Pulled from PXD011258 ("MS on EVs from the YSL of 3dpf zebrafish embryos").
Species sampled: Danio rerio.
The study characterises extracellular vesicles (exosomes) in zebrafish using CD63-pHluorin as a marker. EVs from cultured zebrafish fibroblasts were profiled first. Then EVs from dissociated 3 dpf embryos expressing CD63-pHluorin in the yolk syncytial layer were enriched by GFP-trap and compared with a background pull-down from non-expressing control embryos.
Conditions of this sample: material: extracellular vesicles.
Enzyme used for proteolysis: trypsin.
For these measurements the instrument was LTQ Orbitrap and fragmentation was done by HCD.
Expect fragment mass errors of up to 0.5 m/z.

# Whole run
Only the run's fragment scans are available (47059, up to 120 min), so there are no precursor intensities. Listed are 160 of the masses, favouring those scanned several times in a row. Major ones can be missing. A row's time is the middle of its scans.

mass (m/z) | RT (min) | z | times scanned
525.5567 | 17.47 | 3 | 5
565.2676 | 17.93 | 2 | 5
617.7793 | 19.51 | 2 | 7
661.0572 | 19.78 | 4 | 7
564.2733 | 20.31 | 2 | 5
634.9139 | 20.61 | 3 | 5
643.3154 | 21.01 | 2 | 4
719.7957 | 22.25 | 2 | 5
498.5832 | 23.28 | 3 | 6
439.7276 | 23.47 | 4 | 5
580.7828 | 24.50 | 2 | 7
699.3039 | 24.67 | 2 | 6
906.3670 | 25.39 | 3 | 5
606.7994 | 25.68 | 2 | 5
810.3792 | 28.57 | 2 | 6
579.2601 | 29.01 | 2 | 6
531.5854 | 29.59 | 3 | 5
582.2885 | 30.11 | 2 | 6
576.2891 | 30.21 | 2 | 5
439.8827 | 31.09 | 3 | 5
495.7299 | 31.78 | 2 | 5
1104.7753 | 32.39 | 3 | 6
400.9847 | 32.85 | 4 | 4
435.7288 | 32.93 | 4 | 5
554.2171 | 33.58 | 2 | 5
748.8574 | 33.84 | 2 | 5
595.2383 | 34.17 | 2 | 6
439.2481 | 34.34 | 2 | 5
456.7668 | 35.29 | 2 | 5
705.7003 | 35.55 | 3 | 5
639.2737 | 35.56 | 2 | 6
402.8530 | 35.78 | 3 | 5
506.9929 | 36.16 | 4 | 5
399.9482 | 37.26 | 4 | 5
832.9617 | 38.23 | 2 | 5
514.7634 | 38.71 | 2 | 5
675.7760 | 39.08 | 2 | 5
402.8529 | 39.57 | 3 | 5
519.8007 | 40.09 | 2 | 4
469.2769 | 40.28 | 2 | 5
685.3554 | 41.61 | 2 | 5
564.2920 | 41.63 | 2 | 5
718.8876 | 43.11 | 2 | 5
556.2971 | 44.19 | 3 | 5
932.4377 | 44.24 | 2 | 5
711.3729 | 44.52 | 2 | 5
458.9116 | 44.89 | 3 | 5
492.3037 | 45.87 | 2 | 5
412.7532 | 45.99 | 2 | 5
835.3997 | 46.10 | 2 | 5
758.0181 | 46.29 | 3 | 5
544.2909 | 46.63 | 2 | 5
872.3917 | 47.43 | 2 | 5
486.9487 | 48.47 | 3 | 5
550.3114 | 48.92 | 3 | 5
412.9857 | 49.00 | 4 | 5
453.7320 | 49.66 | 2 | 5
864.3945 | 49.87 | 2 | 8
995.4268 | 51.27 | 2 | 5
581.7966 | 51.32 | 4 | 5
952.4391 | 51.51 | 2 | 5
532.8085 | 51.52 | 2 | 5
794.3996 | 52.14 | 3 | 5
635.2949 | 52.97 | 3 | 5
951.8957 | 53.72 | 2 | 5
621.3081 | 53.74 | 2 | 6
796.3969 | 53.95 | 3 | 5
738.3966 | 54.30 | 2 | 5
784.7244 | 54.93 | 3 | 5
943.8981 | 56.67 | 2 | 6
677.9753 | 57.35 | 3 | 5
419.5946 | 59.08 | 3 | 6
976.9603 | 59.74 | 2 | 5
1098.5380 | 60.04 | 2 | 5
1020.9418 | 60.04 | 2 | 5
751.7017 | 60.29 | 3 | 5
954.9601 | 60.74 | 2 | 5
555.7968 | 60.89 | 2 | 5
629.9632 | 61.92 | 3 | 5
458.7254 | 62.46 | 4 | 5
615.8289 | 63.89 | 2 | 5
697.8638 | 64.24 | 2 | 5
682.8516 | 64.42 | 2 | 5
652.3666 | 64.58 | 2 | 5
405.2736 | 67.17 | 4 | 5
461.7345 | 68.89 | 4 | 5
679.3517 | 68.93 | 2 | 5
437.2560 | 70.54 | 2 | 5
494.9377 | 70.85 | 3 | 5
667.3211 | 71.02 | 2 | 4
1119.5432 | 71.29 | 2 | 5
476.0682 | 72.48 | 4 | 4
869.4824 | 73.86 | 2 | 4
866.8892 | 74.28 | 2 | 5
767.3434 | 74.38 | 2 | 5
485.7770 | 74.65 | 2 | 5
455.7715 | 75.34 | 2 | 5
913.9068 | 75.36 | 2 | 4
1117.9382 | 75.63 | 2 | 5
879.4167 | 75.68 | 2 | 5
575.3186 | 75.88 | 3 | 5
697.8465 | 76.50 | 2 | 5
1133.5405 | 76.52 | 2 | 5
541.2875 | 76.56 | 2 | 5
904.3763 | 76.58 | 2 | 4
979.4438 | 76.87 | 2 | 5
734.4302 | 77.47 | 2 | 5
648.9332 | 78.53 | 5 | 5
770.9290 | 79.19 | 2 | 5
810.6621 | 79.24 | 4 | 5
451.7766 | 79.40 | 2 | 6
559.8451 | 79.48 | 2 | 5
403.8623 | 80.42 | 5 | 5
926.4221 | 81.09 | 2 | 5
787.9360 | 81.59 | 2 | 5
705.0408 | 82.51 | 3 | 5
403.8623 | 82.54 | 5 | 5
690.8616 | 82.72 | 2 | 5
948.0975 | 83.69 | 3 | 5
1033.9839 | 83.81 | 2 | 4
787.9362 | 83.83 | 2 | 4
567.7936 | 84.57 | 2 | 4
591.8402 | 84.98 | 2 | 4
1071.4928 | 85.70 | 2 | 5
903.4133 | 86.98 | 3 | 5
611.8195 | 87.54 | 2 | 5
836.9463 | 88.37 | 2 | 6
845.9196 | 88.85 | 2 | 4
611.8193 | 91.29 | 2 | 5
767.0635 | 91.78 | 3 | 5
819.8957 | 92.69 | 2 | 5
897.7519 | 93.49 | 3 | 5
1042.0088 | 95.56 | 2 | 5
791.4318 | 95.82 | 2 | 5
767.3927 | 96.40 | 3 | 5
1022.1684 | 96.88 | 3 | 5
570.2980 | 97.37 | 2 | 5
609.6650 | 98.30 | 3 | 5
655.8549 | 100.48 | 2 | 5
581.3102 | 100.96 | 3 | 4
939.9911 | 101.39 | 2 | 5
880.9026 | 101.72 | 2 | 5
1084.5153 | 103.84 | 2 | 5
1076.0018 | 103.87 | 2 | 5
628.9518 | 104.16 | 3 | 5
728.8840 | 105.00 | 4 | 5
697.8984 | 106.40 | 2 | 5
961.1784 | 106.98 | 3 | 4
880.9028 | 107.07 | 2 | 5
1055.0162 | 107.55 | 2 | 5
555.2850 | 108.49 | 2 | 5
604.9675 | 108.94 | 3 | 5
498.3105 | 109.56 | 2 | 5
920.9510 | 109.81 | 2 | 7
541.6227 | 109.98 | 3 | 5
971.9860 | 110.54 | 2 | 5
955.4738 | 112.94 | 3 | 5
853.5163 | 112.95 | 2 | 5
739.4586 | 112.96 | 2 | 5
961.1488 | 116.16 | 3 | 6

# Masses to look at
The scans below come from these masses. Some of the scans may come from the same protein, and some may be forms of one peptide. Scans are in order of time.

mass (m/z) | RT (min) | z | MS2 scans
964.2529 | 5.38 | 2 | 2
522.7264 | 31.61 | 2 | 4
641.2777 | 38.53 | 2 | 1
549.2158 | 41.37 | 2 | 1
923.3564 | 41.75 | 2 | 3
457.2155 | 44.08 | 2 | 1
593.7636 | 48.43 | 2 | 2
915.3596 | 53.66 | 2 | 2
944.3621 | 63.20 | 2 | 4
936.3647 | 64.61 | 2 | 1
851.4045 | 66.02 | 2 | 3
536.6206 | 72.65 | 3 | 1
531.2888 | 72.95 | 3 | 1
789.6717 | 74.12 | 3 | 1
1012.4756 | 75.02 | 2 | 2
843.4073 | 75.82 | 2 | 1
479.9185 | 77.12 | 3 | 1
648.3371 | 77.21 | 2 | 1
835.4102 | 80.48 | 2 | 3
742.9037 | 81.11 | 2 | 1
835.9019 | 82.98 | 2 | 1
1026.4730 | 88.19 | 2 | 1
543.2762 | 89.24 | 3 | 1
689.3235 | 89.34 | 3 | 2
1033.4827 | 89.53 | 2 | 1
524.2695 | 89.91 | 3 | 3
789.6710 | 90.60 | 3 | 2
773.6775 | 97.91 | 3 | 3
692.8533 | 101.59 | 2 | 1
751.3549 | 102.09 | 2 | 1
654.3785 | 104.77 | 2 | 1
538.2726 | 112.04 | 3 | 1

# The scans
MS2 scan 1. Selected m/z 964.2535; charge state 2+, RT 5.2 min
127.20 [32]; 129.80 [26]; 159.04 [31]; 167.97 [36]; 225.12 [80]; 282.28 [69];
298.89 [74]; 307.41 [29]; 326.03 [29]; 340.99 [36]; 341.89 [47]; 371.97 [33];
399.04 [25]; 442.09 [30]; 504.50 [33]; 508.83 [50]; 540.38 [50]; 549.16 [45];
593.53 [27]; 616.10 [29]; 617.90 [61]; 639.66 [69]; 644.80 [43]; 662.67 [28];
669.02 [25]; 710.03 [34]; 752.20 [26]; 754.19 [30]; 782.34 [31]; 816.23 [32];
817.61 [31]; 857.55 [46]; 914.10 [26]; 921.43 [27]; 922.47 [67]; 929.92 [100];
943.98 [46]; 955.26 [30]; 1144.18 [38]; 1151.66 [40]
Assigned peaks: -
Sequence: unassigned

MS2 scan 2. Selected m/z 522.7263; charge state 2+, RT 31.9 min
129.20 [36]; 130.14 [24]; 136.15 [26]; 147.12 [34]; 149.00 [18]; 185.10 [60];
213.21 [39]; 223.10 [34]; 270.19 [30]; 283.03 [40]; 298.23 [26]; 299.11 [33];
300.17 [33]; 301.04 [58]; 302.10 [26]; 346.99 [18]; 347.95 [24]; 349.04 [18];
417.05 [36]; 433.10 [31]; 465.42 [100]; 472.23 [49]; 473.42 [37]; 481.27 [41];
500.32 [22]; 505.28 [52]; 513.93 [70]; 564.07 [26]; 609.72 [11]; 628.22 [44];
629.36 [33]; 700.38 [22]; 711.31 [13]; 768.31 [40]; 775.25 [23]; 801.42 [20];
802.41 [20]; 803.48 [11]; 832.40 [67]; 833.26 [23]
Assigned peaks: 465.42 y8(2+); 513.93 prec-H2O(2+); 832.40 y7; 185.10 a2; 628.22 y5; 481.27 y4; 213.21 b2; 129.20 y1-H2O; 417.05 b4 or y7(2+); 147.12 y1; 270.19 b3; 136.15 imm Y; 564.07 b5; 775.25 y6; 833.26 y7 isotope
Sequence: DPGFM[+15.9949]GNYK (0.99)
Source protein: Beta-crystallin B1 (crybb1, Q6DGZ8)

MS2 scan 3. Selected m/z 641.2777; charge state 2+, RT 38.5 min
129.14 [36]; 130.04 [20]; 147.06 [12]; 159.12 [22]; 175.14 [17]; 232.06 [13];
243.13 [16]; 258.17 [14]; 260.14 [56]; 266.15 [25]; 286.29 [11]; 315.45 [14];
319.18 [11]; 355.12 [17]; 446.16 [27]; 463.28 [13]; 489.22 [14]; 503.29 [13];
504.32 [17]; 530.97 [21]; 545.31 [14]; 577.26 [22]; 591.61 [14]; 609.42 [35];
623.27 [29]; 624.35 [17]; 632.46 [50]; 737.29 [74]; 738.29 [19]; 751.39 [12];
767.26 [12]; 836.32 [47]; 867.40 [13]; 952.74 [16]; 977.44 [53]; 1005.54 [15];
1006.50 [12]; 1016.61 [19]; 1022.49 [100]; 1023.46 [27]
Assigned peaks: 1022.49 y9; 737.29 y7; 260.14 b2; 632.46 prec-H2O(2+); 836.32 y8; 446.16 b3; 1023.46 y9 isotope; 159.12 imm W; 577.26 y6; 738.29 y7 isotope; 175.14 y1; 545.31 b4; 463.28 y5; 232.06 a2; 319.18 y3
Sequence: VC[+57.0215]WVC[+57.0215]NGSGSR (0.99)
Source protein: Protein SSUH2 homolog (ssuh2, Q08C76)

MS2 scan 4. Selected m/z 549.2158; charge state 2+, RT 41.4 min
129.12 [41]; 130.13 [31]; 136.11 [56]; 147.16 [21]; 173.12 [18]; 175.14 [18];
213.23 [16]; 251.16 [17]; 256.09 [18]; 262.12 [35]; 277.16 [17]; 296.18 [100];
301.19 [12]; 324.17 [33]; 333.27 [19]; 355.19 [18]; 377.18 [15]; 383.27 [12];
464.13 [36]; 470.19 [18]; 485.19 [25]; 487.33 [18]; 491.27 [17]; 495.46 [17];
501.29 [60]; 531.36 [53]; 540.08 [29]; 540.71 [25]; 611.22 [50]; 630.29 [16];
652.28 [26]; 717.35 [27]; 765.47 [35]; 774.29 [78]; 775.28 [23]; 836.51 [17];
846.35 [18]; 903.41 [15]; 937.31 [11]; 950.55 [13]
Assigned peaks: 296.18 a2; 774.29 y6; 136.11 imm Y; 611.22 y5; 129.12 y1-H2O; 464.13 y4; 262.12 y2; 324.17 b2; 540.08 prec-H2O(2+); 775.28 y6 isotope; 147.16 y1; 487.33 b3; 836.51 b6; 377.18 y3; 937.31 y7
Sequence: C[+57.0215]YYFSDDK (0.99)
Source protein: Si:ch211-154o6.6 protein (cldc1, A4IG84)

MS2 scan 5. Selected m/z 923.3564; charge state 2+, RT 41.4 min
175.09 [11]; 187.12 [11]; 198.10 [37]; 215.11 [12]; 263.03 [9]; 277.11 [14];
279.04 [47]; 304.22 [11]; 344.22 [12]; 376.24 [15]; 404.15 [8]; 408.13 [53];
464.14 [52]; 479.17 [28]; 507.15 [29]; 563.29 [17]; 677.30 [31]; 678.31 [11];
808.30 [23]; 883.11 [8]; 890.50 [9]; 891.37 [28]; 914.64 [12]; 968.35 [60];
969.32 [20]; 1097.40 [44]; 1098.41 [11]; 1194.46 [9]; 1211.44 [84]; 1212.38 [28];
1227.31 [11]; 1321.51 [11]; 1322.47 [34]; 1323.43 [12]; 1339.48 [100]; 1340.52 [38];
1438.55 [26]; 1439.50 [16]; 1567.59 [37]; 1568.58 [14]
Assigned peaks: 1339.48 y10; 1211.44 y9; 968.35 y7; 408.13 b3; 464.14 y3; 279.04 b2; 1097.40 y8; 1340.52 y10 isotope; 1567.59 y12; 1322.47 y10-NH3; 677.30 y5; 507.15 b4; 479.17 a4; 1212.38 y9 isotope; 1438.55 y11; 808.30 y6; 969.32 y7 isotope; 563.29 y4; 1439.50 y11 isotope; 1568.58 y12 isotope; 1323.43 y10-NH3 isotope; 914.64 prec-H2O(2+); 304.22 y2; 175.09 y1; 1098.41 y8 isotope; 678.31 y5 isotope; 1321.51 y10-H2O; 1194.46 y9-NH3
Sequence: MM[+15.9949]EVQNEC[+57.0215]MNVC[+57.0215]ER (0.55); alternatively M[+15.9949]MEVQNEC[+57.0215]MNVC[+57.0215]ER (0.45)
Source protein: Beta-crystallin B1 (crybb1, Q6DGZ8)

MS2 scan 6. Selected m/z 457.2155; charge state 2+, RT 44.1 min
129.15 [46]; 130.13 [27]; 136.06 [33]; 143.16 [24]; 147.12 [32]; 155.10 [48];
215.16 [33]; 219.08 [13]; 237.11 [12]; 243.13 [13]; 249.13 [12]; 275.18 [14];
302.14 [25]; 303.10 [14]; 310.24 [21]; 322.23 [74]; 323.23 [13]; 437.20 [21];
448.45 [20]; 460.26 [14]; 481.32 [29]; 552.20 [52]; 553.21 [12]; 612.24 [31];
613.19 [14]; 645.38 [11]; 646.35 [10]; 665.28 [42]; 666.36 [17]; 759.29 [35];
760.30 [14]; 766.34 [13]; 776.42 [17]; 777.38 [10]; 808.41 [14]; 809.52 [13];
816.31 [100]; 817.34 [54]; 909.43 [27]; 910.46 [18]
Assigned peaks: 816.31 y7; 817.34 y7 isotope; 155.10 b2; 129.15 y1-H2O; 759.29 y6; 136.06 imm Y; 147.12 y1; 612.24 y5; 481.32 y4; 302.14 b3; 310.24 y2; 448.45 prec-H2O(2+); 760.30 y6 isotope; 613.19 y5 isotope
Sequence: PGFMGNYK (0.99)
Source protein: Beta-crystallin B1 (crybb1, Q6DGZ8)

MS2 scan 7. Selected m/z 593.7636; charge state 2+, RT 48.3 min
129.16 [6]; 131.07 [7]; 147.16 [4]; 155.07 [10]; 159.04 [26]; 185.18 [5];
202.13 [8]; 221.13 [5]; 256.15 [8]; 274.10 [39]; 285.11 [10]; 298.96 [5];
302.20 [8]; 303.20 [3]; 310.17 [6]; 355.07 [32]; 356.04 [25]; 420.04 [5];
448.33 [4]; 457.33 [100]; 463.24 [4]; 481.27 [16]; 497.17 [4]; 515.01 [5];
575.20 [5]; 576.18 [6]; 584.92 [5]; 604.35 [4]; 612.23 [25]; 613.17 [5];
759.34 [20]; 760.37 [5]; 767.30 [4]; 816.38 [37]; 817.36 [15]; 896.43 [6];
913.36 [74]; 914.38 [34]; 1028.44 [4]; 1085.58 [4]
Relative to scan 6, the neutral mass is about 273.10 Da heavier. Recurring here: scan 6's y1, y2, y4, y5, y6 and y7. Shifted by that mass: that scan's b3 to 575.20 (b6 here).
Assigned peaks: 457.33 y8(2+); 913.36 y8; 274.10 b3; 816.38 y7; 914.38 y8 isotope; 159.04 b2; 612.23 y5; 759.34 y6; 481.27 y4; 817.36 y7 isotope; 256.15 b3-H2O; 131.07 a2; 129.16 y1-H2O; 896.43 y8-NH3; 310.17 y2; 760.37 y6 isotope; 613.17 y5 isotope; 575.20 b6; 584.92 prec-H2O(2+); 1085.58 y10; 1028.44 y9; 463.24 y4-H2O; 147.16 y1
Sequence: TGDPGFMGNYK (0.99)
Source protein: Beta-crystallin B1 (crybb1, Q6DGZ8)

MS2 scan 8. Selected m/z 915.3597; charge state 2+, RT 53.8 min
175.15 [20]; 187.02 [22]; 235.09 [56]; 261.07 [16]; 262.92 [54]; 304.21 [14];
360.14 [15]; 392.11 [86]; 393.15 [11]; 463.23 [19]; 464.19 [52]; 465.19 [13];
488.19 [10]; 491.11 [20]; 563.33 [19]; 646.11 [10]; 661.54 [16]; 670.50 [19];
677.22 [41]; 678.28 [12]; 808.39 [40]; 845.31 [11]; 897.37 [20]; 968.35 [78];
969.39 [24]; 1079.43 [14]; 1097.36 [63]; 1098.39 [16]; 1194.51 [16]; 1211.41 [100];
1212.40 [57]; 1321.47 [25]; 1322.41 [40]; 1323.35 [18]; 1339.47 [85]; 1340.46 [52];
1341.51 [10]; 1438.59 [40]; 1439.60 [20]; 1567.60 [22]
Assigned peaks: 1211.41 y9; 392.11 b3; 1339.47 y10; 968.35 y7; 1097.36 y8; 1212.40 y9 isotope; 235.09 a2; 262.92 b2; 1340.46 y10 isotope; 464.19 y3; 677.22 y5; 1438.59 y11; 808.39 y6; 1321.47 y10-H2O; 969.39 y7 isotope; 1567.60 y12; 491.11 b4; 1439.60 y11 isotope; 175.15 y1; 670.50 y10(2+); 563.33 y4; 463.23 a4; 1098.39 y8 isotope; 304.21 y2; 1079.43 y8-H2O; 465.19 y3 isotope; 678.28 y5 isotope; 845.31 b7-NH3; 393.15 b3 isotope
Sequence: MMEVQNEC[+57.0215]MNVC[+57.0215]ER (0.99)
Source protein: Beta-crystallin B1 (crybb1, Q6DGZ8)

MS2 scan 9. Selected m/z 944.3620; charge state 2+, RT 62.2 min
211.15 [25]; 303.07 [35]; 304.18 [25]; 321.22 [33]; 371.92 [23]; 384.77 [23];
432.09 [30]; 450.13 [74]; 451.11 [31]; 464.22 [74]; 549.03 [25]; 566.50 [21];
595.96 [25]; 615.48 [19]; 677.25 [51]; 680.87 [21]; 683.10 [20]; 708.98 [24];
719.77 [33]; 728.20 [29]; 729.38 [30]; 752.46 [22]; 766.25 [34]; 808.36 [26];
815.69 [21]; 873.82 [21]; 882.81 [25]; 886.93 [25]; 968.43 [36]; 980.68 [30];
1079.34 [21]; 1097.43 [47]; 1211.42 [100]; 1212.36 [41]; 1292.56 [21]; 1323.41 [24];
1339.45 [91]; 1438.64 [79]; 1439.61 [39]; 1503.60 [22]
Relative to scan 8, this peptide measures about 58.00 Da heavier. Recurring here: that scan's y2, y3, y6, y7, y8, y9, y10 and y11. Moved by the same mass: that scan's b2 to 321.22, b3 to 450.13.
Assigned peaks: 1211.42 y9; 1339.45 y10; 1438.64 y11; 464.22 y3; 450.13 b3; 677.25 b5 or y5; 1097.43 y8; 1212.36 y9 isotope; 1439.61 y11 isotope; 968.43 y7; 303.07 b2-H2O; 321.22 b2; 719.77 y11(2+); 451.11 b3 isotope; 432.09 b3-H2O; 808.36 y6; 549.03 b4 or y8(2+); 304.18 y2; 1079.34 y8-H2O
Sequence: [+42.0106]-MM[+15.9949]EVQNEC[+57.0215]MNVC[+57.0215]ER (0.60); alternatively [+42.0106]-M[+15.9949]MEVQNEC[+57.0215]MNVC[+57.0215]ER (0.20)
Source protein: Beta-crystallin B1 (crybb1, Q6DGZ8), if the peptide is right

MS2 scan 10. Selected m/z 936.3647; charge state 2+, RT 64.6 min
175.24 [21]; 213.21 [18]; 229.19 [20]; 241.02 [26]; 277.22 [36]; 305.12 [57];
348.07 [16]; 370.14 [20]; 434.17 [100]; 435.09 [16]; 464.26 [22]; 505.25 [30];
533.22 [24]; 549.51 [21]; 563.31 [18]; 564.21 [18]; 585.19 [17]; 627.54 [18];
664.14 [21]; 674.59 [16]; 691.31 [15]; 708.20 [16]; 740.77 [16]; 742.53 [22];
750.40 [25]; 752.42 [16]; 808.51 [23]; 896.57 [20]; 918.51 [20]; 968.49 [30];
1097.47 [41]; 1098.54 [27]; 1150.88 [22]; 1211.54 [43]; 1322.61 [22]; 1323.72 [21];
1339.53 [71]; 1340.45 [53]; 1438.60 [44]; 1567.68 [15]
Compared with scan 8, the neutral mass is about 42.01 Da heavier. The peaks in common include that scan's y4, y6, y7, y8, y9, y10, y11 and y12. Shifted by that mass: scan 8's b2 to 305.12, b3 to 434.17, b4 to 533.22.
Assigned peaks: 434.17 b3; 1339.53 y10; 305.12 b2; 1340.45 y10 isotope; 1438.60 y11; 1211.54 y9; 1097.47 y8; 277.22 a2; 968.49 y7; 505.25 a4; 1098.54 y8 isotope; 533.22 b4; 808.51 y6; 1322.61 y10-NH3; 464.26 y3; 175.24 y1; 1323.72 y10-NH3 isotope; 549.51 y8(2+); 563.31 y4; 435.09 b3 isotope; 1567.68 y12
Sequence: [+26.0157]-MM[+15.9949]EVQNEC[+57.0215]MNVC[+57.0215]ER (0.60); alternatively [+26.0157]-M[+15.9949]MEVQNEC[+57.0215]MNVC[+57.0215]ER (0.25)
Source protein: Beta-crystallin B1 (crybb1, Q6DGZ8)

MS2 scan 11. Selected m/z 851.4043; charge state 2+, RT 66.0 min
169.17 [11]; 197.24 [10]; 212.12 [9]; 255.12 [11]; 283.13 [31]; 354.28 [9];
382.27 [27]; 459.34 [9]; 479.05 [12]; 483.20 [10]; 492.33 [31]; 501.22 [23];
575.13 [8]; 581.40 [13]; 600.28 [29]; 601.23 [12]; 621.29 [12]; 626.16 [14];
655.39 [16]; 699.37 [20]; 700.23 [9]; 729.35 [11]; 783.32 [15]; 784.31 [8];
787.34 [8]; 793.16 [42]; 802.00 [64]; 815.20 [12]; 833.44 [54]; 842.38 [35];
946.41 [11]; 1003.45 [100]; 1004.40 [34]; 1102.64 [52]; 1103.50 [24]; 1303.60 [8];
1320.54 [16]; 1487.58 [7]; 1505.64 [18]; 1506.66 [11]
Assigned peaks: 1003.45 y8; 802.00 y14(2+); 1102.64 y9; 842.38 prec-H2O(2+); 1004.40 y8 isotope; 283.13 a4; 492.33 y4; 600.28 b6; 382.27 b5; 1103.50 y9 isotope; 699.37 b7; 1505.64 y13; 1320.54 y10; 655.39 y5; 783.32 y6; 601.23 b6 isotope; 1506.66 y13 isotope; 946.41 y7; 169.17 a2; 197.24 b2; 700.23 b7 isotope; 354.28 a5; 1303.60 y10-NH3; 784.31 y6 isotope; 1487.58 y13-H2O
Sequence: VPGGAW[+31.9898]VGYQYPGYR (0.90)
Source protein: Beta-crystallin B1 (crybb1, Q6DGZ8)

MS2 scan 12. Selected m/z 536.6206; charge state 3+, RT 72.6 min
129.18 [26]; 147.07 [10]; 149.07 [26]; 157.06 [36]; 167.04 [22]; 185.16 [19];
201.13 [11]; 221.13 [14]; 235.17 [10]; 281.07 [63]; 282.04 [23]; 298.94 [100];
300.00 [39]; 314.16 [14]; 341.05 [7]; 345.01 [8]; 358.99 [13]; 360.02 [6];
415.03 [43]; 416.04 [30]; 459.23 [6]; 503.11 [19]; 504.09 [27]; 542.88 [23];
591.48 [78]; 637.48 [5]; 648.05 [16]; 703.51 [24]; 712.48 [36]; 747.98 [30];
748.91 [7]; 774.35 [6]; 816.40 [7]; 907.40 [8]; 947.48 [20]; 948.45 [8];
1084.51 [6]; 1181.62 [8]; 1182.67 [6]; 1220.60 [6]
Assigned peaks: 591.48 y10(2+); 712.48 y12(2+); 157.06 a2; 747.98 y13(2+); 129.18 y1-H2O; 703.51 y12-H2O(2+); 542.88 y9(2+); 167.04 b2-H2O; 947.48 y8; 185.16 b2; 648.05 y11(2+); 314.16 b3; 147.07 y1; 1181.62 y10; 907.40 b8; 948.45 y8 isotope; 816.40 y7; 774.35 b7-H2O; 1182.67 y10 isotope; 459.23 y4; 1084.51 y9; 1220.60 b11
Sequence: [+42.0106]-AAELPHMDIEALKK (0.80)
Source protein: Large ribosomal subunit protein uL1 (rpl10a, Q6PC69), if the peptide is right

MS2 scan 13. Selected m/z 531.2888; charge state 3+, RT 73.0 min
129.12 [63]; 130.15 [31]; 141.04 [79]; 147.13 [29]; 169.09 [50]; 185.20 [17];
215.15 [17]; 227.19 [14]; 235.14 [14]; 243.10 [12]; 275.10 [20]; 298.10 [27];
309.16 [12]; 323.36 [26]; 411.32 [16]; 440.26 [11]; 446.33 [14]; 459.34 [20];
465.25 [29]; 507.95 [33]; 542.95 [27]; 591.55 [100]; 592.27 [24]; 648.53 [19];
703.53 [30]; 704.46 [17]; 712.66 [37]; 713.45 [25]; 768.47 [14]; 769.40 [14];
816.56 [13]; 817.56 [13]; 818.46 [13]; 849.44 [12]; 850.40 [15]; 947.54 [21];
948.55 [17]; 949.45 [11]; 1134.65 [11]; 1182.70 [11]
Assigned peaks: 591.55 y10(2+); 141.04 a2; 129.12 y1-H2O; 169.09 b2; 712.66 y12(2+); 703.53 y12-H2O(2+); 465.25 y8-H2O(2+); 147.13 y1; 298.10 b3; 542.95 y9(2+); 323.36 b6(2+); 947.54 y8; 275.10 y2; 459.34 y4; 411.32 b4; 446.33 b8(2+); 816.56 y7
Sequence: [+26.0157]-AAELPHMDIEALKK (0.85)
Source protein: Large ribosomal subunit protein uL1 (rpl10a, Q6PC69)

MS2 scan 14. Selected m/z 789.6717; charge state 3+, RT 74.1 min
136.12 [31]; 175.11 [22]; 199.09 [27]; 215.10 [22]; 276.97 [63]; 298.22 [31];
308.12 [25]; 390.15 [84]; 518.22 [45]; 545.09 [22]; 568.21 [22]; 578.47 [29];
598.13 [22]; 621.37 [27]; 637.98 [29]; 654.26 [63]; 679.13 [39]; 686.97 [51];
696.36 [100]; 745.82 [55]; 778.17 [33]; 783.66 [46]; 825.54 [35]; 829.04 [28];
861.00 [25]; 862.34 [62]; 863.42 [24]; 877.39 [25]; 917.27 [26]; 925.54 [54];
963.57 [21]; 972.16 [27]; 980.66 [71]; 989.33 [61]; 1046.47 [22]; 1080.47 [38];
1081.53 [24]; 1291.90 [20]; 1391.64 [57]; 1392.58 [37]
Assigned peaks: 696.36 y11(2+); 390.15 b3; 276.97 b2; 654.26 y5; 862.34 y7; 989.33 y16(2+); 1391.64 y11; 745.82 y12(2+); 925.54 y15(2+); 783.66 prec-H2O(3+); 518.22 b4; 1080.47 y8; 1392.58 y11 isotope; 861.00 y14(2+); 863.42 y7 isotope; 1081.53 y8 isotope; 175.11 y1
Sequence: M[+15.9949]EIQEDDVPTLW[+31.9898]AHGFC[+57.0215]DR (0.90)
Source protein: Beta-crystallin B1 (crybb1, Q6DGZ8)

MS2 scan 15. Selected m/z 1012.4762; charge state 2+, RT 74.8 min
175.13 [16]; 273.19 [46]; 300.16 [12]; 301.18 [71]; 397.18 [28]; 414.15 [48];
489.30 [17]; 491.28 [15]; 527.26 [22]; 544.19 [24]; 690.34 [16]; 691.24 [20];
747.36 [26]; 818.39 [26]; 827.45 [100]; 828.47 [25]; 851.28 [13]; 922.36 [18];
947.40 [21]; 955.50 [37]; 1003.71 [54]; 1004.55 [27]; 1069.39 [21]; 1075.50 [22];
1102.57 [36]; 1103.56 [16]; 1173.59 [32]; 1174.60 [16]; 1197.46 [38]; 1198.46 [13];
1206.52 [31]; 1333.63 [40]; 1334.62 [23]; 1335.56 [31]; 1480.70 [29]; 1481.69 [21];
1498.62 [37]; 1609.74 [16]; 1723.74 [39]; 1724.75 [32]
Assigned peaks: 827.45 y7; 301.18 b2; 1003.71 prec-H2O(2+); 273.19 a2; 1333.63 y11; 1723.74 y14; 1197.46 b9; 955.50 y8; 1102.57 y9; 1724.75 y14 isotope; 1173.59 y10; 1480.70 y12; 397.18 b3-H2O; 828.47 y7 isotope; 544.19 b4; 1334.62 y11 isotope; 527.26 b4-NH3; 1069.39 b8; 1481.69 y12 isotope; 691.24 b5; 922.36 b7; 489.30 y4; 1609.74 y13; 175.13 y1; 1103.56 y9 isotope; 1174.60 y10 isotope; 1198.46 b9 isotope; 851.28 b6
Sequence: HYNEFC[+57.0215]AFQPQIQSVR (0.99)
Source protein: Beta-crystallin B1 (crybb1, Q6DGZ8)

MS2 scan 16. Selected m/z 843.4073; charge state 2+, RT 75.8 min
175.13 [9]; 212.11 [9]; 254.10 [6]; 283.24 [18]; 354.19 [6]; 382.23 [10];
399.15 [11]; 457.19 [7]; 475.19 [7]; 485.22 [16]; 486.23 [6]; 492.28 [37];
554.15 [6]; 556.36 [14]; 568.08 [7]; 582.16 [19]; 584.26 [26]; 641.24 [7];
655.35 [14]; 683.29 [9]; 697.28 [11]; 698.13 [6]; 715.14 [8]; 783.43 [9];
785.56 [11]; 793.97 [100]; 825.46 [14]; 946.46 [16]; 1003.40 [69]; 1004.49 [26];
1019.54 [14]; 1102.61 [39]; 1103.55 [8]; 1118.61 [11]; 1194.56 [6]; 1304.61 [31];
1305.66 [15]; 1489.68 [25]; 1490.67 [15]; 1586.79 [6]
Against scan 11, this peptide measures about 15.99 Da lighter. The peaks in common include scan 11's b5, y4, y5, y6, y7, y8 and y9. Shifted by that mass, divided by the ion's charge: scan 11's b6 to 584.26, b7 to 683.29, y10 to 1304.61, y13 to 1489.68, y14(2+) to 793.97.
Assigned peaks: 793.97 y14(2+); 1003.40 y8; 1102.61 y9; 492.28 y4; 1304.61 y10; 584.26 b6; 1004.49 y8 isotope; 1489.68 y13; 283.24 a4; 946.46 y7; 1490.67 y13 isotope; 1305.66 y10 isotope; 556.36 a6; 655.35 y5; 382.23 b5; 783.43 y6; 683.29 b7; 175.13 y1; 1103.55 y9 isotope; 475.19 y4-NH3; 254.10 b3; 1194.56 b11; 354.19 a5; 1586.79 y14
Sequence: VPGGAW[+15.9949]VGYQYPGYR (0.75)
Source protein: Beta-crystallin B1 (crybb1, Q6DGZ8), if the peptide is right

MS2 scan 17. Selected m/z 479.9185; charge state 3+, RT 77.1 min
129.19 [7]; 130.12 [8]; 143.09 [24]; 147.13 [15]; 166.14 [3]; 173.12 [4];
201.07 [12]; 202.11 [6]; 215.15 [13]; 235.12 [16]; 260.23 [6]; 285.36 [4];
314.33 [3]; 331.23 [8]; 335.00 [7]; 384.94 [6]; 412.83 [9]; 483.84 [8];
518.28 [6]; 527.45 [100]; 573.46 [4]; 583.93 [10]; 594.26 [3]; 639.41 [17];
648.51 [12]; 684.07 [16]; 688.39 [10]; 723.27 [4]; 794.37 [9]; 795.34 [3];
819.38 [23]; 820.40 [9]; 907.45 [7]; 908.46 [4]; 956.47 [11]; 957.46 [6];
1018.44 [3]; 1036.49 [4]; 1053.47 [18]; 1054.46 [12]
Assigned peaks: 527.45 y9(2+); 143.09 b2; 819.38 y7; 1053.47 y9; 639.41 y11-H2O(2+); 684.07 y12(2+); 147.13 y1; 648.51 y11(2+); 1054.46 y9 isotope; 956.47 y8; 688.39 y6; 583.93 y10(2+); 820.40 y7 isotope; 130.12 y1-NH3; 331.23 y3; 129.19 y1-H2O; 518.28 y9-H2O(2+); 260.23 y2; 957.46 y8 isotope; 573.46 y5; 1036.49 y9-NH3; 166.14 y3(2+)
Sequence: AAELPHMDIEALK (0.99)
Source protein: Large ribosomal subunit protein uL1 (rpl10a, Q6PC69)

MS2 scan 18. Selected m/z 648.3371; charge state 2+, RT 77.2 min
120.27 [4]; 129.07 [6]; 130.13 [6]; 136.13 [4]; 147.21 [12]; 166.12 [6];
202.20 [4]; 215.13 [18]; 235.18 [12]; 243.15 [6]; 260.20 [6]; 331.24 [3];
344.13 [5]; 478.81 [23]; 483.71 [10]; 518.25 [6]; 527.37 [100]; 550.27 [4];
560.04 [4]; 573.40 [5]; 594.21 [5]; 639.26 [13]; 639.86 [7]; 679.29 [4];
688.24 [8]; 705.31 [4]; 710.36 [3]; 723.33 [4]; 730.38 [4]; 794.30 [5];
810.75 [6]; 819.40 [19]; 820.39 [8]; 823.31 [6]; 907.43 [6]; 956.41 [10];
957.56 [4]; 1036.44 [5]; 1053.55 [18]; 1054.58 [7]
Against scan 17, this peptide measures about 142.07 Da lighter. Recurring here: scan 17's y2, y3, y5, y6, y7, y8, y9 and y9(2+).
Assigned peaks: 527.37 y9(2+); 478.81 y8(2+); 819.40 y7; 1053.55 y9; 215.13 a2; 639.26 prec-H2O(2+); 147.21 y1; 483.71 b8(2+); 956.41 y8; 820.39 y7 isotope; 688.24 y6; 1054.58 y9 isotope; 129.07 y1-H2O; 260.20 y2; 1036.44 b9; 573.40 y5; 705.31 b6-H2O; 723.33 b6; 957.56 y8 isotope; 331.24 y3
Sequence: ELPHMDIEALK (0.99)
Source protein: Large ribosomal subunit protein uL1 (rpl10a, Q6PC69)

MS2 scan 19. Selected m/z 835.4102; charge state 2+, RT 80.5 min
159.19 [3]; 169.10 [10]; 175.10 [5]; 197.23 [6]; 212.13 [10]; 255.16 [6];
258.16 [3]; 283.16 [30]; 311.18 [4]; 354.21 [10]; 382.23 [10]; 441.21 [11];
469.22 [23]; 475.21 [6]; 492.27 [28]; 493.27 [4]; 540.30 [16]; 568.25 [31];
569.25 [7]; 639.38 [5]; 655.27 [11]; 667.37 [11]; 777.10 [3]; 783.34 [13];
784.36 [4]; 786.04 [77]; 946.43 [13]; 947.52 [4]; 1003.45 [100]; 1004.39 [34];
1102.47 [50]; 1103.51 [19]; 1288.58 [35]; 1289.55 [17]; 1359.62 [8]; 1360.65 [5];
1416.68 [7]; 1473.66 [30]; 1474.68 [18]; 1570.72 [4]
Compared with scan 11, the neutral mass is about 31.99 Da lighter. Recurring here: that scan's b2, b5, y4, y5, y6, y7, y8 and y9. Moved by the same mass, divided by the ion's charge: scan 11's b6 to 568.25, b7 to 667.37, y10 to 1288.58, y13 to 1473.66, y14(2+) to 786.04.
Assigned peaks: 1003.45 y8; 786.04 y14(2+); 1102.47 y9; 1288.58 y10; 1004.39 y8 isotope; 568.25 b6; 1473.66 y13; 283.16 a4; 492.27 y4; 1103.51 y9 isotope; 1474.68 y13 isotope; 1289.55 y10 isotope; 540.30 a6; 946.43 y7; 783.34 y6; 655.27 y5; 667.37 b7; 382.23 b5; 169.10 a2; 354.21 a5; 1359.62 y11; 569.25 b6 isotope; 1416.68 y12; 197.23 b2; 475.21 y4-NH3; 639.38 a7; 1360.65 y11 isotope; 175.10 y1; 947.52 y7 isotope; 1570.72 y14; 493.27 y4 isotope; 311.18 b4; 784.36 y6 isotope; 159.19 imm W
Sequence: VPGGAWVGYQYPGYR (0.99)
Source protein: Beta-crystallin B1 (crybb1, Q6DGZ8)

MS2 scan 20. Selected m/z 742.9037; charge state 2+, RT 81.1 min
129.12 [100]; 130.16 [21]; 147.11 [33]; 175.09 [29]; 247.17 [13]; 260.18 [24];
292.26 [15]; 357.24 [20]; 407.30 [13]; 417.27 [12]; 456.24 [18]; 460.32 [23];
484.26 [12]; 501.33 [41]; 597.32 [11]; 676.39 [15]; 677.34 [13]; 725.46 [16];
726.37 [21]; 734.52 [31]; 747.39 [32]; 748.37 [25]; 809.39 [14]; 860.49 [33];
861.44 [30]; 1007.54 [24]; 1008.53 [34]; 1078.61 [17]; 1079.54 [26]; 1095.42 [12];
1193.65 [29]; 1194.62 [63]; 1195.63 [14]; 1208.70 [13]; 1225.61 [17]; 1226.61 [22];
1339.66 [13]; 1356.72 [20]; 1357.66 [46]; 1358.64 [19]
Assigned peaks: 129.12 y1-H2O; 147.11 y1; 860.49 y8; 747.39 y7; 1193.65 y11; 1007.54 y9; 260.18 y2; 460.32 y4; 1356.72 y12; 1225.61 b11; 1078.61 y10; 676.39 y6; 292.26 b2; 809.39 b7; 407.30 b3; 1339.66 y12-NH3; 1095.42 b10-NH3; 597.32 a5 or y11(2+)
Sequence: KYDAFLASESLIK (0.99)
Source protein: Large ribosomal subunit protein uL1 (rpl10a, Q6PC69)

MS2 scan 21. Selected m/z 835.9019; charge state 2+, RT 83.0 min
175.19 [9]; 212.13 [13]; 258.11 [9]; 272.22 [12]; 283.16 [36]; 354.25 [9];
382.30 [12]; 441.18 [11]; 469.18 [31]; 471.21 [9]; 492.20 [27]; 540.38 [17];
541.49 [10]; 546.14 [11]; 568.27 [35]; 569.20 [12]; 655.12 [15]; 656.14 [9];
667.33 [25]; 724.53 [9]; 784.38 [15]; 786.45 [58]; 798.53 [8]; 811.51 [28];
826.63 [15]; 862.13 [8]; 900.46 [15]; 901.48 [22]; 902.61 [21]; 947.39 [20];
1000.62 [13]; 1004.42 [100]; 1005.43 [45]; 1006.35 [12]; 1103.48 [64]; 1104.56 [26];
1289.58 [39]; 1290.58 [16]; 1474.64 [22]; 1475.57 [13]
Relative to scan 19, the neutral mass is about 0.98 Da heavier. Recurring here: scan 19's b5, b6, b7, y1, y4 and y14(2+).
Assigned peaks: 1004.42 y8; 1103.48 y9; 786.45 y14(2+); 1005.43 y8 isotope; 1289.58 y10; 283.16 a4; 568.27 b6; 492.20 y4; 1104.56 y9 isotope; 667.33 b7; 1474.64 y13; 947.39 y7; 1290.58 y10 isotope; 784.38 y6; 1475.57 y13 isotope; 569.20 b6 isotope; 382.30 b5; 175.19 y1; 354.25 a5
Sequence: VPGGAWVGYQ[+0.9840]YPGYR (0.98)
Source protein: Beta-crystallin B1 (crybb1, Q6DGZ8)

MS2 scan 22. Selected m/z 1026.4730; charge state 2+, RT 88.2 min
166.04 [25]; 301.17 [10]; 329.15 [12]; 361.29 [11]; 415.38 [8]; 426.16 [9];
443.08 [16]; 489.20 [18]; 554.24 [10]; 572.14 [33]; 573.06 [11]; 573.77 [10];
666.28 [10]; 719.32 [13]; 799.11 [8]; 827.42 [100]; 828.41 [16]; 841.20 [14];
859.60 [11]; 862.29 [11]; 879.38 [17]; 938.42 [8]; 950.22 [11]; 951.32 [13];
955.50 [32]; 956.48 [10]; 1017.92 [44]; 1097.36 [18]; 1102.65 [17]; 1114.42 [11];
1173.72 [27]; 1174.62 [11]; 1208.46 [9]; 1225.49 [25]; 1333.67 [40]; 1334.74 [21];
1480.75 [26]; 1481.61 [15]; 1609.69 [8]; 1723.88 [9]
Against scan 15, the neutral mass is about 27.99 Da heavier. Recurring here: that scan's y7, y8, y9, y10, y11, y12, y13 and y14. Moved by the same mass: scan 15's b2 to 329.15, b4 to 572.14, b5 to 719.32, b6 to 879.38, b7 to 950.22.
Assigned peaks: 827.42 y7; 1333.67 y11; 572.14 b4; 955.50 y8; 1173.72 y10; 1480.75 y12; 1225.49 b9; 166.04 b1; 1334.74 y11 isotope; 1097.36 b8; 489.20 y4; 879.38 b6; 1102.65 y9; 828.41 y7 isotope; 443.08 b3; 1481.61 y12 isotope; 719.32 b5; 329.15 b2; 950.22 b7; 361.29 y3; 1174.62 y10 isotope; 862.29 b6-NH3; 573.06 b4 isotope; 301.17 a2; 554.24 b4-H2O; 956.48 y8 isotope; 1723.88 y14; 1208.46 b9-NH3; 426.16 b3-NH3; 415.38 a3; 938.42 y8-NH3; 1609.69 y13
Sequence: [+27.9949]-HYNEFC[+57.0215]AFQPQIQSVR (0.90)
Source protein: Beta-crystallin B1 (crybb1, Q6DGZ8)

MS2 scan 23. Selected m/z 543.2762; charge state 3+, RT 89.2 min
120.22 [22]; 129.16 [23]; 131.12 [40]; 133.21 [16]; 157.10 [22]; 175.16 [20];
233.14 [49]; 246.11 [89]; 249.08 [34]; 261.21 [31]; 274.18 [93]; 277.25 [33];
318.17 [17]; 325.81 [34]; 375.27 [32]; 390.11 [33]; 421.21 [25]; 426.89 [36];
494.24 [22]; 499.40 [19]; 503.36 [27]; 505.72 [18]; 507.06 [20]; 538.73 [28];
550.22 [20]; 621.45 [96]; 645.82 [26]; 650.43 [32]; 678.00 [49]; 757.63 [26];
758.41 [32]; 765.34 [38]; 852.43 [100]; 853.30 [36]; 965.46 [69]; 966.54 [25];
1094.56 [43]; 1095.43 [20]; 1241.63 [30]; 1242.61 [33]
Assigned peaks: 852.43 y7; 621.45 y10(2+); 274.18 b2; 246.11 a2; 965.46 y8; 678.00 y11(2+); 1094.56 y9; 131.12 y2(2+); 765.34 y6; 426.89 y7(2+); 853.30 y7 isotope; 325.81 y5(2+); 650.43 y5; 261.21 y2; 1241.63 y10; 538.73 y9-H2O(2+); 503.36 y4; 966.54 y8 isotope; 129.16 y1-H2O; 120.22 imm F; 1095.43 y9 isotope; 505.72 y12(3+); 318.17 y3
Sequence: IC[+57.0215]LFELSDFK[+57.0215]GNK (0.70)
Source protein: Beta-crystallin B1 (crybb1, Q6DGZ8), if the peptide is right

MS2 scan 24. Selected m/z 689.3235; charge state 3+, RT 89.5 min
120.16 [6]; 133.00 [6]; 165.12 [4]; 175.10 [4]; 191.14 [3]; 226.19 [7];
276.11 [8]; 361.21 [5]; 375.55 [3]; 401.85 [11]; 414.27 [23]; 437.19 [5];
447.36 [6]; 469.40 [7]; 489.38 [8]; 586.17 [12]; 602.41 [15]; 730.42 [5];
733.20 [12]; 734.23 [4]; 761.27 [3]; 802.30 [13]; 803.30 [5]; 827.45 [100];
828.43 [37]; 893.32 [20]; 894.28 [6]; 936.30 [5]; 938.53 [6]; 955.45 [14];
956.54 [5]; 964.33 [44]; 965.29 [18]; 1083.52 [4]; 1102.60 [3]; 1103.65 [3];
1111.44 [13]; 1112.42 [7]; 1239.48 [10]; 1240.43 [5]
Compared with scan 15, this peptide measures about 42.01 Da heavier. Recurring here: scan 15's y1, y4, y7, y8 and y9. Shifted by that mass: scan 15's b4 to 586.17, b5 to 733.20, b6 to 893.32, b7 to 964.33, b8 to 1111.44.
Assigned peaks: 827.45 y7; 964.33 b7; 828.43 y7 isotope; 414.27 y7(2+); 893.32 b6; 965.29 b7 isotope; 602.41 y5; 955.45 y8; 1111.44 b8; 586.17 b4; 733.20 b5; 1239.48 b9; 489.38 y4; 1112.42 b8 isotope; 469.40 y8-H2O(2+); 938.53 y8-NH3; 120.16 imm F; 894.28 b6 isotope; 447.36 b6(2+); 361.21 y3; 956.54 y8 isotope; 730.42 y6; 1240.43 b9 isotope; 175.10 y1; 734.23 b5 isotope; 1102.60 y9
Sequence: [+42.0106]-HYNEFC[+57.0215]AFQPQIQSVR (0.70)
Source protein: Beta-crystallin B1 (crybb1, Q6DGZ8), if the peptide is right

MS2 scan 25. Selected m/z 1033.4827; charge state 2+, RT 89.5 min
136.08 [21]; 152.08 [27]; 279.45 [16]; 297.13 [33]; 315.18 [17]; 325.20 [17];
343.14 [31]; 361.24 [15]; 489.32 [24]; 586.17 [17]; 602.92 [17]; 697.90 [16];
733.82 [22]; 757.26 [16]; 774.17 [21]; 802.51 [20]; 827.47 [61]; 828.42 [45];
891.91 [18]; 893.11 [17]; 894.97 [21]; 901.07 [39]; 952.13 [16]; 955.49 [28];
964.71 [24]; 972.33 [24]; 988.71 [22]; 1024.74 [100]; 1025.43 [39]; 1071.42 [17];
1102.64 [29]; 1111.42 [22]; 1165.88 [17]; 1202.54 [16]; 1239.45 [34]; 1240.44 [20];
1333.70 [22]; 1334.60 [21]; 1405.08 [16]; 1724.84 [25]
Relative to scan 15, this peptide measures about 42.01 Da heavier. The peaks in common include scan 15's y4, y7, y8, y9 and y11. Shifted by that mass: that scan's b2 to 343.14, b4 to 586.17, b8 to 1111.42, b9 to 1239.45.
Assigned peaks: 1024.74 prec-H2O(2+); 827.47 y7; 1025.43 prec-NH3(2+); 1239.45 b9; 343.14 b2; 1102.64 y9; 955.49 y8; 152.08 a1; 489.32 y4; 1333.70 y11; 1111.42 b8; 1334.60 y11 isotope; 136.08 imm Y; 1240.44 b9 isotope; 325.20 b2-H2O; 315.18 a2; 586.17 b4; 361.24 y3
Sequence: [+42.0106]-HYNEFC[+57.0215]AFQPQIQSVR (0.70)
Source protein: Beta-crystallin B1 (crybb1, Q6DGZ8), if the peptide is right

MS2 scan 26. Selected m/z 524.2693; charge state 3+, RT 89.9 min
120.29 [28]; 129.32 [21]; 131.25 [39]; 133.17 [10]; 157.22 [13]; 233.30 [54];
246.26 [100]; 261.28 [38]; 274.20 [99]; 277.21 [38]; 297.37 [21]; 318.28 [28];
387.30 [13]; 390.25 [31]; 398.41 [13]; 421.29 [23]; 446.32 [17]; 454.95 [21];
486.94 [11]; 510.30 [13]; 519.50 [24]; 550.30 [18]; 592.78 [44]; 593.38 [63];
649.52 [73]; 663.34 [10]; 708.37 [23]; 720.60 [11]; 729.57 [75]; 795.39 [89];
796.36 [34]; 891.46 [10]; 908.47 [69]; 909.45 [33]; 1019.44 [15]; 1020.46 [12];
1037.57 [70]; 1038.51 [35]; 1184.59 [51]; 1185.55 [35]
Assigned peaks: 246.26 a2; 274.20 b2; 795.39 y7; 729.57 y12(2+); 649.52 y11(2+); 1037.57 y9; 908.47 y8; 593.38 y5; 1184.59 y10; 592.78 y10(2+); 131.25 y2(2+); 261.28 y2; 1038.51 y9 isotope; 1185.55 y10 isotope; 796.36 y7 isotope; 909.45 y8 isotope; 120.29 imm F; 318.28 y3; 519.50 y9(2+); 708.37 y6; 297.37 y5(2+); 454.95 y8(2+); 446.32 y4; 398.41 y7(2+); 510.30 y9-H2O(2+); 387.30 b3; 486.94 y12(3+); 720.60 y12-H2O(2+); 891.46 y8-NH3; 663.34 b5
Sequence: IC[+57.0215]LFELSDFKGNK (0.99)
Source protein: Beta-crystallin B1 (crybb1, Q6DGZ8)

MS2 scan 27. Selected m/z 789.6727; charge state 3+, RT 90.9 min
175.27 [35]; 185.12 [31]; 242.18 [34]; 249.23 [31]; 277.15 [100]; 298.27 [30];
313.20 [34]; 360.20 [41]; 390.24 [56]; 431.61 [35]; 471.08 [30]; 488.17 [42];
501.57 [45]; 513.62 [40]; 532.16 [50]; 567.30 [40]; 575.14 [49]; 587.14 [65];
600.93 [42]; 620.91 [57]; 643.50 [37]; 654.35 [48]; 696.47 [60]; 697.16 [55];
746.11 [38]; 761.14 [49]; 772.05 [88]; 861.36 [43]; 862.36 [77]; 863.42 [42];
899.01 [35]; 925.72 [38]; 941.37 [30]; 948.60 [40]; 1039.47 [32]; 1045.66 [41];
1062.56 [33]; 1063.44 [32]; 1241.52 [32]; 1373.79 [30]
The same precursor as scan 14, but 17 min later. Shared peaks include that scan's b3, y1, y5, y7, y11(2+), y12(2+), y14(2+) and y15(2+).
Assigned peaks: 277.15 b2; 862.36 y7; 696.47 y11(2+); 390.24 b3; 654.35 y5; 861.36 y14(2+); 863.42 y7 isotope; 925.72 y15(2+); 746.11 y12(2+); 175.27 y1; 1039.47 b17(2+); 249.23 a2; 1373.79 y11-H2O
Sequence: M[+15.9949]EIQEDDVPTLW[+31.9898]AHGFC[+57.0215]DR (0.90)
Source protein: Beta-crystallin B1 (crybb1, Q6DGZ8)

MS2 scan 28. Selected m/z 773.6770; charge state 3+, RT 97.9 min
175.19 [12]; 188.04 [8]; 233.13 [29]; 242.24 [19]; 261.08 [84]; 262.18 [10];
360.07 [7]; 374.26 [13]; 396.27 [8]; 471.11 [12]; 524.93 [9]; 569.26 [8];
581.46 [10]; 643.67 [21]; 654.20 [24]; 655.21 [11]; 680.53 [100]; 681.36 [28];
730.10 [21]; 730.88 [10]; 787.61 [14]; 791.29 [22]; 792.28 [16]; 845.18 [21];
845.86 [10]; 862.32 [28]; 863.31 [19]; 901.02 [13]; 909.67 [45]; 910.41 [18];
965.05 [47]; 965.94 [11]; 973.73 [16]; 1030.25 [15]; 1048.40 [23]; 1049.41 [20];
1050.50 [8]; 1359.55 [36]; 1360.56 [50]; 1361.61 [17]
Relative to scan 14, this peptide measures about 47.98 Da lighter. Shared peaks include that scan's y1, y5 and y7.
Assigned peaks: 680.53 y11(2+); 261.08 b2; 909.67 y15(2+); 1359.55 y11; 233.13 a2; 862.32 y7; 654.20 y5; 1048.40 y8; 791.29 y6; 845.18 y14(2+); 730.10 y12(2+) or y18(3+); 863.31 y7 isotope; 973.73 y16(2+); 1030.25 y17(2+); 787.61 y13(2+); 374.26 b3; 175.19 y1; 655.21 y5 isotope; 581.46 y9(2+); 524.93 y8(2+); 396.27 y6(2+)
Sequence: MEIQEDDVPTLWAHGFC[+57.0215]DR (0.99)
Source protein: Beta-crystallin B1 (crybb1, Q6DGZ8)

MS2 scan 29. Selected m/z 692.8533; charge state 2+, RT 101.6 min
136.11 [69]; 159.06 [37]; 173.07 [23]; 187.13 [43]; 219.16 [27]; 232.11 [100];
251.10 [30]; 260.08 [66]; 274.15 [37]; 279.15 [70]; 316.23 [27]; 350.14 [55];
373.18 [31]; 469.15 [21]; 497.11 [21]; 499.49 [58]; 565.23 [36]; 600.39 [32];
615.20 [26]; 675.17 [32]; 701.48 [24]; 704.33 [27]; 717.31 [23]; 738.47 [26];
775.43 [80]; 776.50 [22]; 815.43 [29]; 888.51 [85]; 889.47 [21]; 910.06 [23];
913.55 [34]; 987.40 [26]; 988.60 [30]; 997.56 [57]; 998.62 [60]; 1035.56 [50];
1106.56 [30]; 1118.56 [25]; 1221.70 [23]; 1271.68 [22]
Assigned peaks: 888.51 y8; 775.43 y7; 279.15 b2; 260.08 y2; 350.14 b3; 1035.56 y9; 373.18 y3; 1106.56 y10; 251.10 a2; 704.33 y6; 1221.70 y11; 776.50 y7 isotope; 497.11 b4; 889.47 y8 isotope; 469.15 a4
Sequence: YDAFLASES[+27.9949]LIK (0.55); alternatively YDAFLAS[+27.9949]ESLIK (0.35)
Source protein: Large ribosomal subunit protein uL1 (rpl10a, Q6PC69)

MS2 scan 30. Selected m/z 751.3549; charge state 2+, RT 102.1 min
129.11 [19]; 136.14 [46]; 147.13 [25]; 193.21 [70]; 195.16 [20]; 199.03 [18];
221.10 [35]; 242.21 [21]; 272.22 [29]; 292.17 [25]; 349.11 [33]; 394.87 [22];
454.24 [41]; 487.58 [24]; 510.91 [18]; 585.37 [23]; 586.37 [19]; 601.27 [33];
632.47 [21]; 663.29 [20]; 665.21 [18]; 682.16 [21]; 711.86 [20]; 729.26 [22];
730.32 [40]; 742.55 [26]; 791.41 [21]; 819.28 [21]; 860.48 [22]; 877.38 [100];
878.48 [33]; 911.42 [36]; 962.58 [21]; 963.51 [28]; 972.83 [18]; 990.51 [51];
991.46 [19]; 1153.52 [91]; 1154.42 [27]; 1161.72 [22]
Assigned peaks: 877.38 y7; 1153.52 y9; 193.21 a2; 990.51 y8; 136.14 imm Y; 454.24 y4; 730.32 y6; 221.10 b2; 601.27 y5; 878.48 y7 isotope; 349.11 b3; 1154.42 y9 isotope; 742.55 prec-H2O(2+); 147.13 y1; 292.17 y2-H2O; 632.47 y10-H2O(2+); 129.11 y1-H2O; 991.46 y8 isotope
Sequence: GYQYLFEFGSYK (0.99)
Source protein: a variant or close relative of Beta-crystallin B1 (crybb1, Q6DGZ8)

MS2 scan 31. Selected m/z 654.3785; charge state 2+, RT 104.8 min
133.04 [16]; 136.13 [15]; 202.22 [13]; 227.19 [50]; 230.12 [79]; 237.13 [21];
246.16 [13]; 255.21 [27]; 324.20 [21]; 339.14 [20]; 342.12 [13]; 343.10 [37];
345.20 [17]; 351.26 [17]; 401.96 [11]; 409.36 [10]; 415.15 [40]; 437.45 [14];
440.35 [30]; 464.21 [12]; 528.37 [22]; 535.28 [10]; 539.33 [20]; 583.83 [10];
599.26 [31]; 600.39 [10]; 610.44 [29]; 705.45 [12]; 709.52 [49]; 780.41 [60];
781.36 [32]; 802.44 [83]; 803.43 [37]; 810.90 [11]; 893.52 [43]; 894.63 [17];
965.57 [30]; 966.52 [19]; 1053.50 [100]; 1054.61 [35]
Assigned peaks: 1053.50 y10; 780.41 y8; 227.19 a2; 709.52 y7; 893.52 y9; 415.15 b3; 1054.61 y10 isotope; 781.36 y8 isotope; 599.26 b5; 440.35 y4; 610.44 y6; 255.21 b2; 528.37 b4; 237.13 b2-H2O; 539.33 y5; 894.63 y9 isotope; 246.16 y2; 583.83 y11(2+); 600.39 b5 isotope
Sequence: [+42.0106]-VLC[+57.0215]LAVAVGHVK (0.85)
Source protein: Large ribosomal subunit protein uL1 (rpl10a, Q6PC69)

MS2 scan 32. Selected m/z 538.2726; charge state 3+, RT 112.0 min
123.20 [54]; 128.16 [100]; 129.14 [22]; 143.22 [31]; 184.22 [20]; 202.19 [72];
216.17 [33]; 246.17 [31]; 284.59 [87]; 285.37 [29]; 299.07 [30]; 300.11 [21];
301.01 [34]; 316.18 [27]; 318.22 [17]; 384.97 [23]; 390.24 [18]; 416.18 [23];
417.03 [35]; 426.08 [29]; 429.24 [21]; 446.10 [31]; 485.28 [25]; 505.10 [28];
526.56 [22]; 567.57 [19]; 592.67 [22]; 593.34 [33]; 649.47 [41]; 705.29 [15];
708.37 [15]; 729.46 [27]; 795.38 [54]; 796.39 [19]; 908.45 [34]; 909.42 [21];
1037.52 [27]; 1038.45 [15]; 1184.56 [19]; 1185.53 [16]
Against scan 26, the neutral mass is about 42.01 Da heavier. The peaks in common include scan 26's y6, y7, y8, y9, y10, y10(2+), y11(2+) and y12(2+). Moved by the same mass: scan 26's b2 to 316.18, b3 to 429.24, b5 to 705.29.
Assigned peaks: 128.16 a1; 795.38 y7; 649.47 y11(2+); 908.45 y8; 593.34 y5; 729.46 y12(2+); 1037.52 y9; 316.18 b2; 592.67 y10(2+); 429.24 b3; 909.42 y8 isotope; 796.39 y7 isotope; 1184.56 y10; 318.22 y3; 1185.53 y10 isotope; 1038.45 y9 isotope; 708.37 y6; 705.29 b5
Sequence: [+42.0106]-IC[+57.0215]LFELSDFKGNK (0.75)
Source protein: Beta-crystallin B1 (crybb1, Q6DGZ8), if the peptide is right

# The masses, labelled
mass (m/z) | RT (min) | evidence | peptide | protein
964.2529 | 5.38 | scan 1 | not assigned | -
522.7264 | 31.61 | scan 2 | DPGFM[+15.9949]GNYK | crybb1
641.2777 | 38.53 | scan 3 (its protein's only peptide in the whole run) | VC[+57.0215]WVC[+57.0215]NGSGSR | ssuh2 (rests on one peptide)
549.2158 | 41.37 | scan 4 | C[+57.0215]YYFSDDK | cldc1
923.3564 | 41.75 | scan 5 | MM[+15.9949]EVQNEC[+57.0215]MNVC[+57.0215]ER (site uncertain) | crybb1
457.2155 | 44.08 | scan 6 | PGFMGNYK | crybb1
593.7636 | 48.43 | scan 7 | TGDPGFMGNYK | crybb1
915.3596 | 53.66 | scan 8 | MMEVQNEC[+57.0215]MNVC[+57.0215]ER | crybb1
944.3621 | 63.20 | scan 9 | [+42.0106]-MM[+15.9949]EVQNEC[+57.0215]MNVC[+57.0215]ER (uncertain) | crybb1, if the peptide is right
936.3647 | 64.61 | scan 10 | [+26.0157]-MM[+15.9949]EVQNEC[+57.0215]MNVC[+57.0215]ER (site uncertain) | crybb1
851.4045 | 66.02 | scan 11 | VPGGAW[+31.9898]VGYQYPGYR | crybb1
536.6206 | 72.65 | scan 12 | [+42.0106]-AAELPHMDIEALKK (uncertain) | rpl10a, if the peptide is right
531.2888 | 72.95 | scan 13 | [+26.0157]-AAELPHMDIEALKK | rpl10a
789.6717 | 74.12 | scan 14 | M[+15.9949]EIQEDDVPTLW[+31.9898]AHGFC[+57.0215]DR | crybb1
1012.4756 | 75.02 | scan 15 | HYNEFC[+57.0215]AFQPQIQSVR | crybb1
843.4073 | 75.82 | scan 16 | VPGGAW[+15.9949]VGYQYPGYR (uncertain) | crybb1, if the peptide is right
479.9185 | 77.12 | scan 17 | AAELPHMDIEALK | rpl10a
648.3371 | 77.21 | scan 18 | ELPHMDIEALK | rpl10a
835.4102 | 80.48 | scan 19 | VPGGAWVGYQYPGYR | crybb1
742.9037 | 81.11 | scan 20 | KYDAFLASESLIK | rpl10a
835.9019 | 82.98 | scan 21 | VPGGAWVGYQ[+0.9840]YPGYR | crybb1
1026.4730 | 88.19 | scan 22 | [+27.9949]-HYNEFC[+57.0215]AFQPQIQSVR | crybb1
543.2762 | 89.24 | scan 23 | IC[+57.0215]LFELSDFK[+57.0215]GNK (uncertain) | crybb1, if the peptide is right
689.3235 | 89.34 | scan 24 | [+42.0106]-HYNEFC[+57.0215]AFQPQIQSVR (uncertain) | crybb1, if the peptide is right
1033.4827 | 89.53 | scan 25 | [+42.0106]-HYNEFC[+57.0215]AFQPQIQSVR (uncertain) | crybb1, if the peptide is right
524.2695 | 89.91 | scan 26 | IC[+57.0215]LFELSDFKGNK | crybb1
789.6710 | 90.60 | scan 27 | M[+15.9949]EIQEDDVPTLW[+31.9898]AHGFC[+57.0215]DR | crybb1
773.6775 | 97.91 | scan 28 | MEIQEDDVPTLWAHGFC[+57.0215]DR | crybb1
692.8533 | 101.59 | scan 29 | YDAFLASES[+27.9949]LIK (site uncertain) | rpl10a
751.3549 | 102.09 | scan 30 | GYQYLFEFGSYK | a variant or close relative of crybb1
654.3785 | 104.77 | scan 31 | [+42.0106]-VLC[+57.0215]LAVAVGHVK | rpl10a
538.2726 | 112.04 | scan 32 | [+42.0106]-IC[+57.0215]LFELSDFKGNK (uncertain) | crybb1, if the peptide is right

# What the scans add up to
- Scans 2, 5, 6, 7, 8, 10, 11, 14, 15, 19, 21, 22, 26, 27, 28 and 30: 9 peptides of Beta-crystallin B1 (crybb1, Q6DGZ8) or of its close relatives. Scans 9, 16, 23, 24, 25 and 32 may belong here too.
- Scans 13, 17, 18, 20, 29 and 31: 6 peptides of Large ribosomal subunit protein uL1 (rpl10a, Q6PC69). These scans cover residues 78-91, 105-117 and 161-172 of its 216 residues. Scan 12 may belong here too.